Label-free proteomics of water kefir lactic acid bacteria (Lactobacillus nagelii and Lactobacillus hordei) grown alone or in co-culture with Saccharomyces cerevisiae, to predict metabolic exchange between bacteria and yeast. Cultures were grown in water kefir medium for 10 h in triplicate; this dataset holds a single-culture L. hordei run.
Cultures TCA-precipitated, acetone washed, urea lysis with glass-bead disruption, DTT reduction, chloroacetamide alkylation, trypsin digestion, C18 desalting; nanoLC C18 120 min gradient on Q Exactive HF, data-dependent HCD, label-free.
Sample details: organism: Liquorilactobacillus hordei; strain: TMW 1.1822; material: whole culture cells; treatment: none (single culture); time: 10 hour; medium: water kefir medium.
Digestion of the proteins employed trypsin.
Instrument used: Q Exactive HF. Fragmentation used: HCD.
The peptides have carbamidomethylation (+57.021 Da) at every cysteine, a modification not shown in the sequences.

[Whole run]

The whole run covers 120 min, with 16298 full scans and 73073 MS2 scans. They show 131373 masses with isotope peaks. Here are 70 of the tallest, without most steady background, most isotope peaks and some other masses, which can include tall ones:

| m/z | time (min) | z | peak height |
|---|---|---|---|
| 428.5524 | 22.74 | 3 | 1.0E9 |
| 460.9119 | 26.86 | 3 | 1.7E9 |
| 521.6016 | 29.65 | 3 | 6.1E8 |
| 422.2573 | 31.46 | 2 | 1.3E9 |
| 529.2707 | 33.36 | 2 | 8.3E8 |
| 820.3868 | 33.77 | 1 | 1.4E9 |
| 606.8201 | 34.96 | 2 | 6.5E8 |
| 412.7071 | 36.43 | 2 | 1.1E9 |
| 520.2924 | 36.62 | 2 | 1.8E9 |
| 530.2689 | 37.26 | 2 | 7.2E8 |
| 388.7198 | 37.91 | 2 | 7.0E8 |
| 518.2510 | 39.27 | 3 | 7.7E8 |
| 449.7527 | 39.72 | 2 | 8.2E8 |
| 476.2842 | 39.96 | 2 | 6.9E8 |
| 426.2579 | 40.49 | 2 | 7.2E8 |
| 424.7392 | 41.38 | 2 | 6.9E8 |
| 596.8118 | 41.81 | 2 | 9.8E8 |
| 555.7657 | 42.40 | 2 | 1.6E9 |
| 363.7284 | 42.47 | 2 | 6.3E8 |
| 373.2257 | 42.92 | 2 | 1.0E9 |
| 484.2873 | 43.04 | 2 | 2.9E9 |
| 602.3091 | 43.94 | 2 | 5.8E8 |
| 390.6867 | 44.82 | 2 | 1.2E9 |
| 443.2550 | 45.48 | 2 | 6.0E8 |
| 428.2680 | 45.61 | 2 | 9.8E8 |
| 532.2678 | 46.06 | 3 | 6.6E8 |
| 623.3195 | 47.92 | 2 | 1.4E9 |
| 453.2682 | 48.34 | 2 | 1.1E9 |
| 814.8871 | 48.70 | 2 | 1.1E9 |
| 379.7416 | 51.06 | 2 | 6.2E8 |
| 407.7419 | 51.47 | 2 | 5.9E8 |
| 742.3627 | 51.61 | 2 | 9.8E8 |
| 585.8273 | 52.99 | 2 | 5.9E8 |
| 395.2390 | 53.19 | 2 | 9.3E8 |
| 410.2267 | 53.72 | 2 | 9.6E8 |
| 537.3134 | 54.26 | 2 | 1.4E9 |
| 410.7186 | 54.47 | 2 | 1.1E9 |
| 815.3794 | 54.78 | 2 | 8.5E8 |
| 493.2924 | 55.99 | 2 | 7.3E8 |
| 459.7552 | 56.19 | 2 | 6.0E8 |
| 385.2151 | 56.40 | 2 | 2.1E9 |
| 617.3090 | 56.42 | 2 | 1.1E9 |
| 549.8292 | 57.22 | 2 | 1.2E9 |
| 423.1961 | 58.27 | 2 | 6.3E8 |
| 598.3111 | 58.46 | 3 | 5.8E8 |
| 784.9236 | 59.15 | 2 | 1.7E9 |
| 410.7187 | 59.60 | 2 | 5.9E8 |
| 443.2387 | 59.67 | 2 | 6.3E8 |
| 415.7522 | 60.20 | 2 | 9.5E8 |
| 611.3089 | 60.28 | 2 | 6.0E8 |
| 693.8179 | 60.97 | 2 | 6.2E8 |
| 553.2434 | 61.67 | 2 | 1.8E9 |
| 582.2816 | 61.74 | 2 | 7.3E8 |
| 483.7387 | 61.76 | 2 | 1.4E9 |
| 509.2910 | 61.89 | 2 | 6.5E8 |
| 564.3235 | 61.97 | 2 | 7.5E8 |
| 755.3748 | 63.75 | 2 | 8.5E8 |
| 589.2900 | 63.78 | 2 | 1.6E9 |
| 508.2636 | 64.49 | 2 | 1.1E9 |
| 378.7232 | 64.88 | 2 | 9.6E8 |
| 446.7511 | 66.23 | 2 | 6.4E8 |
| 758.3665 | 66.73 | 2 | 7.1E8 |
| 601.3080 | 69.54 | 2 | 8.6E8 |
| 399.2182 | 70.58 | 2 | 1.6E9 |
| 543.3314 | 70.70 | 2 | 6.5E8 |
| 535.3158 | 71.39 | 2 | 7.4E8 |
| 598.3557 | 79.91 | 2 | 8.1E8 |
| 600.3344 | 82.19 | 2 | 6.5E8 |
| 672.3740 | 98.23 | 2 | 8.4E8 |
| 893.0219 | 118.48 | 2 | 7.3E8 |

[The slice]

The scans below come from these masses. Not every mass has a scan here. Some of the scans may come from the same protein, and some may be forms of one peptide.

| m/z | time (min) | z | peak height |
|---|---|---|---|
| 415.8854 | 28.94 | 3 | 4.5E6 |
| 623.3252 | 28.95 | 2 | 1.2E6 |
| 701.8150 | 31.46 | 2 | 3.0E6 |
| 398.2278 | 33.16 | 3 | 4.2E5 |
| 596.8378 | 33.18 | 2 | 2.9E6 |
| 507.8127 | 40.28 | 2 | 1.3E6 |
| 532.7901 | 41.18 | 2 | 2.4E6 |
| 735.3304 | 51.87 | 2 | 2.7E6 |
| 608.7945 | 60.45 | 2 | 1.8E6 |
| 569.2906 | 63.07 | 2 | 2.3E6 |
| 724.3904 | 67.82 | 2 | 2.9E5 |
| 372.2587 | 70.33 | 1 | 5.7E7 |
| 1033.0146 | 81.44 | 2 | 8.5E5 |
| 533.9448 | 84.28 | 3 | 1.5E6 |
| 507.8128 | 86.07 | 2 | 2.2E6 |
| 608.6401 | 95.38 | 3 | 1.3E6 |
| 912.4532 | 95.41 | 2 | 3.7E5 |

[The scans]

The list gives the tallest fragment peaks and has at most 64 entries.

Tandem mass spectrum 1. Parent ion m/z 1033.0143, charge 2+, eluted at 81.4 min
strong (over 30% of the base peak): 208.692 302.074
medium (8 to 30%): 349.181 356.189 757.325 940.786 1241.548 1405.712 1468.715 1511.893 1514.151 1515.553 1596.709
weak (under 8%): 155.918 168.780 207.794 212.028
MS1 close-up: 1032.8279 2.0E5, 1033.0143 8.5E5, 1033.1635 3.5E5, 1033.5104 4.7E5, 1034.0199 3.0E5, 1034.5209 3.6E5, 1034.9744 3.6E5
Fragment matches:
* 349.18 = y3 +SSR
* 757.33 = y6 +YNM
* 1241.55 = y10
* 356.19 = b3 +VQQ
Putative IDs:
  VQQLQNLNEQIYNMSSR (confidence 70%)
  other (confidence 30%)
Source protein: Flagellar hook-associated protein 1 (flgK, A0A3S6QRC7, Liquorilactobacillus hordei), if the peptide is right

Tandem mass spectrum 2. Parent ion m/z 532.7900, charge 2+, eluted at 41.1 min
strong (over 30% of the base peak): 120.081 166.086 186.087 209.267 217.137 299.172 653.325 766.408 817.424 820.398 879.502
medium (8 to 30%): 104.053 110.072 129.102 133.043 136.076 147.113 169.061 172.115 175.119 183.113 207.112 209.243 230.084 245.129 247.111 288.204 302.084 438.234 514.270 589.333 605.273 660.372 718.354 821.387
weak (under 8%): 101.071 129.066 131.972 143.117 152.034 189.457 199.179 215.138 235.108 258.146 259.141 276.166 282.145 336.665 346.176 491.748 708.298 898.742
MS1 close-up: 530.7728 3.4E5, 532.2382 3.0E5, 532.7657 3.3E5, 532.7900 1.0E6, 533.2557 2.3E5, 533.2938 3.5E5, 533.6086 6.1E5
Fragment matches:
* 147.11 = y1 +K
* 438.23 = y3 +YQ
* 653.33 = y5 +SQ
* 766.41 = y6 +I
* 186.09 = b2 +GQ
* 299.17 = b3 +L
* 129.10 = y1-H2O
* 258.15 = y2-NH3
* 169.06 = b2-NH3
* 282.15 = b3-NH3
* 101.07 = imm. Q
* 136.08 = imm. Y
Putative IDs:
  GQLISQYQK (confidence 99%)
Source protein: Carbon-nitrogen hydrolase (BSQ49_01845, A0A3Q8C8N7, Liquorilactobacillus hordei)

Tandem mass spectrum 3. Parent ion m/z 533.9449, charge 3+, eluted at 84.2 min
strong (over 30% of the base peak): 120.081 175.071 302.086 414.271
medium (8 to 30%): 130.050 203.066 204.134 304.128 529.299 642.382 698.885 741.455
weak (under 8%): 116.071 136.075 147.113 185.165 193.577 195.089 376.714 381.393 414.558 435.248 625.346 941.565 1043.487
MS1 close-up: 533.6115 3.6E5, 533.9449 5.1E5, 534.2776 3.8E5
Fragment matches:
* 147.11 = y1 +K
* 204.13 = y2 +G
* 414.27 = y4 +PL
* 529.30 = y5 +D
* 642.38 = y6 +I
* 741.46 = y7 +V
* 941.57 = y9 +SL
* 625.35 = y12^2 +NGH
* 698.89 = y13^2 +F
* 203.07 = b2 +DS
* 175.07 = a2
* 195.09 = internal-GH
* 120.08 = imm. F
Putative IDs:
  DSFNGHSLVIDPLGK picked at isotope +1 (confidence 99%)
Source protein: Carbon-nitrogen hydrolase (BSQ49_01845, A0A3Q8C8N7, Liquorilactobacillus hordei)

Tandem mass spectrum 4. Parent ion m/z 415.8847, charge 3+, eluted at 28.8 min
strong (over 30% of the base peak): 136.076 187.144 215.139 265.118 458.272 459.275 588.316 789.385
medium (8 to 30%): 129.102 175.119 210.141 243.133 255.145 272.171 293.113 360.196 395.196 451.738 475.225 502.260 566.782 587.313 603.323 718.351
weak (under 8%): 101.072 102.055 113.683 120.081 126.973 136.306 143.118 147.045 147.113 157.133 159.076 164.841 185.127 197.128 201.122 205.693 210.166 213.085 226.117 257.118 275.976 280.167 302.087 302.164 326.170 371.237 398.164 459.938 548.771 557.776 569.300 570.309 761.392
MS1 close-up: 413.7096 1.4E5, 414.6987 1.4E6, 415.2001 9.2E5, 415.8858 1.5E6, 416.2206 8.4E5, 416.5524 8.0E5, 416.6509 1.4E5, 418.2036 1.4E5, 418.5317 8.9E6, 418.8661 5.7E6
Fragment matches:
* 175.12 = y1 +R
* 360.20 = y3 +GQ
* 475.23 = y4 +D
* 603.32 = y5 +K
* 302.16 = y5^2
* 718.35 = y6 +D
* 789.39 = y7 +A
* 395.20 = y7^2
* 451.74 = y8^2 +I
* 502.26 = y9^2 +T
* 566.78 = y10^2 +E
* 243.13 = b2 +LE
* 557.78 = y10-H2O^2
* 326.17 = b3-H2O
* 215.14 = a2
* 101.07 = imm. Q
* 102.06 = imm. E
Putative IDs:
  LETIADKDGQR (confidence 99%)
Source protein: Carbon-nitrogen hydrolase (BSQ49_01845, A0A3Q8C8N7, Liquorilactobacillus hordei)

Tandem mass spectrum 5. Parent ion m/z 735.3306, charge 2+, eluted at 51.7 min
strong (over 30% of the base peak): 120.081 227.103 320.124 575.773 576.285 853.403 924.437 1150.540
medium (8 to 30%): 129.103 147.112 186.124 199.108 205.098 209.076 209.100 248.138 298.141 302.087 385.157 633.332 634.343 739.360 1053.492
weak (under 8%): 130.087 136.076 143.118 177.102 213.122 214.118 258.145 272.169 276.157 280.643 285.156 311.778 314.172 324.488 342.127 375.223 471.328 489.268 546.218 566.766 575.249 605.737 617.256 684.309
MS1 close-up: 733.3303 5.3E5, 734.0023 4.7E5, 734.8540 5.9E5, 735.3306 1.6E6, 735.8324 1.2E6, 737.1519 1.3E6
Fragment matches:
* 147.11 = y1 +K
* 276.16 = y2 +E
* 375.22 = y3 +V
* 489.27 = y4 +N
* 739.36 = y6 +YS
* 853.40 = y7 +N
* 924.44 = y8 +A
* 1053.49 = y9 +E
* 1150.54 = y10 +P
* 575.77 = y10^2
* 205.10 = b2 +FG
* 320.12 = b3 +D
* 546.22 = b5 +PE
* 617.26 = b6 +A
* 129.10 = y1-H2O
* 130.09 = y1-NH3
* 258.15 = y2-H2O
* 566.77 = y10-H2O^2
* 177.10 = a2
* 186.12 = internal-NV-CO
* 199.11 = internal-PE-CO
* 214.12 = internal-NV
* 227.10 = internal-PE
* 298.14 = internal-PEA
* 342.13 = internal-DPE
* 575.25 = internal-PEANY
* 120.08 = imm. F
* 136.08 = imm. Y
Putative IDs:
  FGDPEANYSNVEK (confidence 99%)
Source protein: Carbon-nitrogen hydrolase (BSQ49_01845, A0A3Q8C8N7, Liquorilactobacillus hordei)

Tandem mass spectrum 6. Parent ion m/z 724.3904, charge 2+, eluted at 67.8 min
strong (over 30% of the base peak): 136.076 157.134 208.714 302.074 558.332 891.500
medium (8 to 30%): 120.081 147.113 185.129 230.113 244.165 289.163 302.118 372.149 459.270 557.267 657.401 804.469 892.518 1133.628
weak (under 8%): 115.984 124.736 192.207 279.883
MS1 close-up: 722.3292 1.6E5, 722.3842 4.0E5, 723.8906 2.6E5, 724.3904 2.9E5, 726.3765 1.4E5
Fragment matches:
* 289.16 = y2 +NR
* 459.27 = y4 +AV
* 558.33 = y5 +V
* 657.40 = y6 +V
* 804.47 = y7 +F
* 891.50 = y8 +S
* 1133.63 = y10 +NQ
* 185.13 = b2 +AI
* 157.13 = a2
* 372.15 = internal-ENQ
* 120.08 = imm. F
Putative IDs:
  AIENQSFVVAVNR picked at isotope +1 (confidence 99%)
Source protein: Carbon-nitrogen hydrolase (BSQ49_01845, A0A3Q8C8N7, Liquorilactobacillus hordei)

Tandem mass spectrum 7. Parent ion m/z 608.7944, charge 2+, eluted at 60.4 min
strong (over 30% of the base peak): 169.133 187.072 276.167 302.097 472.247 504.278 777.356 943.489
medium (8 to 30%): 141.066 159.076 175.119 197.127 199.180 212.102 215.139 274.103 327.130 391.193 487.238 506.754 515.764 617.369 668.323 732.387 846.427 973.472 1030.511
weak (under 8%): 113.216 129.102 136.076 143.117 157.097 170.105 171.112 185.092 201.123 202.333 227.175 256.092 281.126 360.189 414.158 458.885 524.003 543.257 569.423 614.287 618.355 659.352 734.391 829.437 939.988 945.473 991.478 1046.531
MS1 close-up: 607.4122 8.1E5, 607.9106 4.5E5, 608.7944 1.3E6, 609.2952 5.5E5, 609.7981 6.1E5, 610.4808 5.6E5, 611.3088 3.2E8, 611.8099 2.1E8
Fragment matches:
* 175.12 = y1 +R
* 276.17 = y2 +T
* 391.19 = y3 +D
* 504.28 = y4 +L
* 617.37 = y5 +L
* 732.39 = y6 +D
* 846.43 = y7 +N
* 943.49 = y8 +P
* 472.25 = y8^2
* 1030.51 = y9 +S
* 515.76 = y9^2
* 187.07 = b2 +GE
* 274.10 = b3 +S
* 506.75 = y9-H2O^2
* 256.09 = b3-H2O
* 159.08 = a2
* 157.10 = internal-SP-CO
* 185.09 = internal-SP
* 199.18 = internal-LL-CO
* 212.10 = internal-PN
* 227.18 = internal-LL
* 327.13 = internal-PND
* 668.32 = internal-PNDLLD
Putative IDs:
  GESPNDLLDTR (confidence 99%)
Source protein: Flagellar hook-associated protein 1 (flgK, A0A3S6QRC7, Liquorilactobacillus hordei)

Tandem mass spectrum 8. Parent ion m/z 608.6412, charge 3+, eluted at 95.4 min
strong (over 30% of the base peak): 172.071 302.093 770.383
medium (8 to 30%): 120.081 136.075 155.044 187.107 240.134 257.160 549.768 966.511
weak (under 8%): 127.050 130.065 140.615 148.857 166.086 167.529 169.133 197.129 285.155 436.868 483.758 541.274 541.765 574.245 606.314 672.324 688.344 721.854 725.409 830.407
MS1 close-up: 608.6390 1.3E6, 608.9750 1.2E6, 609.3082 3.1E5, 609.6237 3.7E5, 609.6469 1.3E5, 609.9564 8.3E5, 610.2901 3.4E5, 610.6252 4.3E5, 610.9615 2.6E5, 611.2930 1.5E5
Fragment matches:
* 166.09 = y1 +F
* 966.51 = y7
* 483.76 = y7^2
* 541.27 = y8^2 +D
* 672.32 = y10^2 +FD
* 721.85 = y11^2 +V
* 770.38 = y12^2 +P
* 172.07 = b2 +GN
* 285.16 = b3 +I
* 155.04 = b2-NH3
* 257.16 = a3
* 169.13 = internal-PV-CO
* 197.13 = internal-PV
* 574.25 = internal-PVFDD
* 120.08 = imm. F
* 136.08 = imm. Y
Putative IDs:
  GNIPVFDDRRPDLYF (confidence 99%)
Source protein: Carbon-nitrogen hydrolase (BSQ49_01845, A0A3Q8C8N7, Liquorilactobacillus hordei)

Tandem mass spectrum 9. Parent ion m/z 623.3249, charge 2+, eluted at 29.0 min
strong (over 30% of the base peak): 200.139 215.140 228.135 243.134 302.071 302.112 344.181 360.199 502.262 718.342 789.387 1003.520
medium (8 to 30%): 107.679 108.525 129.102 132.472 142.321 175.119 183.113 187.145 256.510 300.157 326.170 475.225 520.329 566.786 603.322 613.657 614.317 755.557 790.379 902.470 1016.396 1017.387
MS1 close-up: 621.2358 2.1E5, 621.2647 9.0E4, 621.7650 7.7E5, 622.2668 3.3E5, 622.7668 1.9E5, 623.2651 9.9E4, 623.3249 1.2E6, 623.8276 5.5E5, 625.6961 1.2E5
Same neutral mass as scan 4, in a different charge state and at about the same time. Recurring here: scan 4's y1, y3, y4, y5, y6, y7, y9^2 and y10^2.
Fragment matches:
* 175.12 = y1 +R
* 360.20 = y3 +GQ
* 475.23 = y4 +D
* 603.32 = y5 +K
* 718.34 = y6 +D
* 789.39 = y7 +A
* 902.47 = y8 +I
* 1003.52 = y9 +T
* 502.26 = y9^2
* 566.79 = y10^2 +E
* 243.13 = b2 +LE
* 344.18 = b3 +T
* 326.17 = b3-H2O
* 215.14 = a2
* 614.32 = p-H2O^2
* 300.16 = internal-IAD
Putative IDs:
  LETIADKDGQR (confidence 99%)
Source protein: Carbon-nitrogen hydrolase (BSQ49_01845, A0A3Q8C8N7, Liquorilactobacillus hordei)

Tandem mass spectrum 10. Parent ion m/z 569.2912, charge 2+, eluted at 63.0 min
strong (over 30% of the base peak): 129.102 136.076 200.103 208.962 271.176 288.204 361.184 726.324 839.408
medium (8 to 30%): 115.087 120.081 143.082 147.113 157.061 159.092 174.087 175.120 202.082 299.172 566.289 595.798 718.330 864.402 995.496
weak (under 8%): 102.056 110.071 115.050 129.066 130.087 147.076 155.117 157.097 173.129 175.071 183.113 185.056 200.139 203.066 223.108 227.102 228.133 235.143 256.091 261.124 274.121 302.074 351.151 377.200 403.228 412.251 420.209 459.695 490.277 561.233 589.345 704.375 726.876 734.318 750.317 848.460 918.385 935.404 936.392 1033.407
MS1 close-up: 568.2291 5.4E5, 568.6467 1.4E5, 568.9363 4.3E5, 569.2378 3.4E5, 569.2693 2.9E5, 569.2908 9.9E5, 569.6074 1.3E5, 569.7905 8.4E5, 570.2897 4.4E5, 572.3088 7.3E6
Fragment matches:
* 175.12 = y1 +R
* 288.20 = y2 +I
* 403.23 = y3 +D
* 566.29 = y4 +Y
* 726.32 = y5 +C
* 839.41 = y6 +I
* 420.21 = y6^2
* 995.50 = y8 +GV
* 143.08 = b2 +AA
* 200.10 = b3 +G
* 299.17 = b4 +V
* 412.25 = b5 +I
* 271.18 = y2-NH3
* 115.09 = a2
* 129.07 = internal-AG
* 129.10 = internal-GV-CO
* 157.10 = internal-GV
* 228.13 = internal-AGV
* 274.12 = internal-IC
* 136.08 = imm. Y
Putative IDs:
  AAGVICYDIR (confidence 99%)
Source protein: Carbon-nitrogen hydrolase (BSQ49_01845, A0A3Q8C8N7, Liquorilactobacillus hordei)

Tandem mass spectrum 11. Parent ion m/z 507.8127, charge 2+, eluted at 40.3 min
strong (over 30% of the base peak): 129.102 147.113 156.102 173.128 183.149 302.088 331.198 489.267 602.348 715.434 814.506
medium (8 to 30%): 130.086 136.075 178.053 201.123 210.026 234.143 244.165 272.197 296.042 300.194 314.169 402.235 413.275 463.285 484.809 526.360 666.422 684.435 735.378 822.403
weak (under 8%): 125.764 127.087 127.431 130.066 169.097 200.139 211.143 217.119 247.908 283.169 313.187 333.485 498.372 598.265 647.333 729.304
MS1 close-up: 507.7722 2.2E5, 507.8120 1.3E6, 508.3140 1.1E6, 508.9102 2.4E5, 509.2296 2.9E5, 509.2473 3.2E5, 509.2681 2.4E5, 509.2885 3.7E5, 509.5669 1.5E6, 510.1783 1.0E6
Fragment matches:
* 147.11 = y1 +K
* 602.35 = y5
* 715.43 = y6 +L
* 300.19 = b3 +VSL
* 413.28 = b4 +L
* 129.10 = y1-H2O
* 130.09 = y1-NH3
* 169.10 = b2-H2O
* 272.20 = a3
Putative IDs:
  VSLLQLDVK (confidence 80%)
  VSLLLQDVK (confidence 5%)
  other (confidence 15%)
Source protein: Carbon-nitrogen hydrolase (BSQ49_01845, A0A3Q8C8N7, Liquorilactobacillus hordei), if the peptide is right

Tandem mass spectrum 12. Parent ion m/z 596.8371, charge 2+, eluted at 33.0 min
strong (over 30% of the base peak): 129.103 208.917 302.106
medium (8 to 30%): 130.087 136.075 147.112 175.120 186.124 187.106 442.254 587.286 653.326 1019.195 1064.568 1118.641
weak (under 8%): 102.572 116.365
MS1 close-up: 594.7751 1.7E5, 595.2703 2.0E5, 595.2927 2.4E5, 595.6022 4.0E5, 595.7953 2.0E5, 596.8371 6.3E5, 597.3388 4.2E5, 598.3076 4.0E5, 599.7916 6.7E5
Fragment matches:
* 147.11 = y1 +K
* 653.33 = y5
* 1064.57 = y9
* 186.12 = b2 +KG
* 129.10 = y1-H2O
* 130.09 = y1-NH3
* 136.08 = imm. Y
Putative IDs:
  KGQLISQYQK (confidence 90%)
Source protein: Carbon-nitrogen hydrolase (BSQ49_01845, A0A3Q8C8N7, Liquorilactobacillus hordei)

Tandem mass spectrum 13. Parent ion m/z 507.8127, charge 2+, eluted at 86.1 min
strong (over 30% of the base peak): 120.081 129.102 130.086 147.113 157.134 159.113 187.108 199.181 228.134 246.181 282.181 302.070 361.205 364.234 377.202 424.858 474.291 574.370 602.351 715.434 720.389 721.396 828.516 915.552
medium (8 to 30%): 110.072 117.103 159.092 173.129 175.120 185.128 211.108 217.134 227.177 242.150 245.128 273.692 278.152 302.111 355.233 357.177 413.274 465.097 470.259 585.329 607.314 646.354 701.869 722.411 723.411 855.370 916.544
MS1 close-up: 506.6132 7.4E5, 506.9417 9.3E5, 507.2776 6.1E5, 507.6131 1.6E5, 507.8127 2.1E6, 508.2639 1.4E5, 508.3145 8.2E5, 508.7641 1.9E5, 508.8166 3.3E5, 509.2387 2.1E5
Fragment matches:
* 147.11 = y1 +K
* 246.18 = y2 +V
* 361.21 = y3 +D
* 474.29 = y4 +L
* 602.35 = y5 +Q
* 715.43 = y6 +L
* 828.52 = y7 +L
* 915.55 = y8 +S
* 187.11 = b2 +VS
* 413.27 = b4 +LL
* 129.10 = y1-H2O
* 130.09 = y1-NH3
* 585.33 = y5-NH3
* 282.18 = b3-H2O
* 159.11 = a2
* 199.18 = internal-LL-CO
* 227.18 = internal-LL
* 242.15 = internal-LQ
* 355.23 = internal-LLQ
* 357.18 = internal-QLD
* 470.26 = internal-LQLD
Putative IDs:
  VSLLQLDVK (confidence 99%)
Source protein: Carbon-nitrogen hydrolase (BSQ49_01845, A0A3Q8C8N7, Liquorilactobacillus hordei)

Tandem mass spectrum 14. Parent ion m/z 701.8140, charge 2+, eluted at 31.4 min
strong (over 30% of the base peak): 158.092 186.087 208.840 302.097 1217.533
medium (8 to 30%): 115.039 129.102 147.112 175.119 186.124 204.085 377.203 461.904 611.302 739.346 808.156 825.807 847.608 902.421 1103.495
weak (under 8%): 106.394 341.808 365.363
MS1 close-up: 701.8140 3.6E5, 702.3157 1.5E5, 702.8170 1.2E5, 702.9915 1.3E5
Fragment matches:
* 147.11 = y1 +K
* 377.20 = y3 +TE
* 611.30 = y5 +YA
* 902.42 = y7 +YQ
* 1103.50 = y9 +SN
* 1217.53 = y10 +N
* 186.09 = b2 +NA
* 129.10 = y1-H2O
* 158.09 = a2
Putative IDs:
  NANSNYQYATEK (confidence 99%)
Source protein: Flagellar hook-associated protein 1 (flgK, A0A3S6QRC7, Liquorilactobacillus hordei)

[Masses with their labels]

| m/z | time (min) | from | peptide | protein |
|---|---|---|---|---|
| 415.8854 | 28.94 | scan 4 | LETIADKDGQR | Carbon-nitrogen hydrolase (A0A3Q8C8N7) |
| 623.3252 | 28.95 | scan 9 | LETIADKDGQR | Carbon-nitrogen hydrolase (A0A3Q8C8N7) |
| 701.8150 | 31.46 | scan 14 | NANSNYQYATEK | flgK |
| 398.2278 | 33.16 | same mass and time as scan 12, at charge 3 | KGQLISQYQK | Carbon-nitrogen hydrolase (A0A3Q8C8N7) |
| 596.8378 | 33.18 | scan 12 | KGQLISQYQK | Carbon-nitrogen hydrolase (A0A3Q8C8N7) |
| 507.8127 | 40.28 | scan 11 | VSLLQLDVK (uncertain) | Carbon-nitrogen hydrolase (A0A3Q8C8N7), if the peptide is right |
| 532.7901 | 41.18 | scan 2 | GQLISQYQK | Carbon-nitrogen hydrolase (A0A3Q8C8N7) |
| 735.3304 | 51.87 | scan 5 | FGDPEANYSNVEK | Carbon-nitrogen hydrolase (A0A3Q8C8N7) |
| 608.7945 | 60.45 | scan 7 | GESPNDLLDTR | flgK |
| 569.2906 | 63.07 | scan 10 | AAGVICYDIR | Carbon-nitrogen hydrolase (A0A3Q8C8N7) |
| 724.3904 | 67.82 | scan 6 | AIENQSFVVAVNR picked at isotope +1 | Carbon-nitrogen hydrolase (A0A3Q8C8N7) |
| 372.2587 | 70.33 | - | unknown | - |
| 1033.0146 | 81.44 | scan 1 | VQQLQNLNEQIYNMSSR (uncertain) | flgK, if the peptide is right |
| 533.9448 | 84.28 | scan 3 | DSFNGHSLVIDPLGK picked at isotope +1 | Carbon-nitrogen hydrolase (A0A3Q8C8N7) |
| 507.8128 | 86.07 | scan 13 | VSLLQLDVK | Carbon-nitrogen hydrolase (A0A3Q8C8N7) |
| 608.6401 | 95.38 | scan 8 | GNIPVFDDRRPDLYF | Carbon-nitrogen hydrolase (A0A3Q8C8N7) |
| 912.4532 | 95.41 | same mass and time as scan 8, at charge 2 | GNIPVFDDRRPDLYF | Carbon-nitrogen hydrolase (A0A3Q8C8N7) |

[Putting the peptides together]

- Scans 2, 3, 4, 5, 6, 8, 9, 10, 12 and 13: 9 peptides of Carbon-nitrogen hydrolase (BSQ49_01845, A0A3Q8C8N7, Liquorilactobacillus hordei). These scans cover residues 6-27, 55-65, 104-113, 142-151, 189-201, 208-222 and 249-263 of its 263 residues. Scan 11 may belong here too.
- Scans 7 and 14: 2 peptides of Flagellar hook-associated protein 1 (flgK, A0A3S6QRC7, Liquorilactobacillus hordei). These scans cover residues 81-92 and 195-205 of its 505 residues. Scan 1 may belong here too.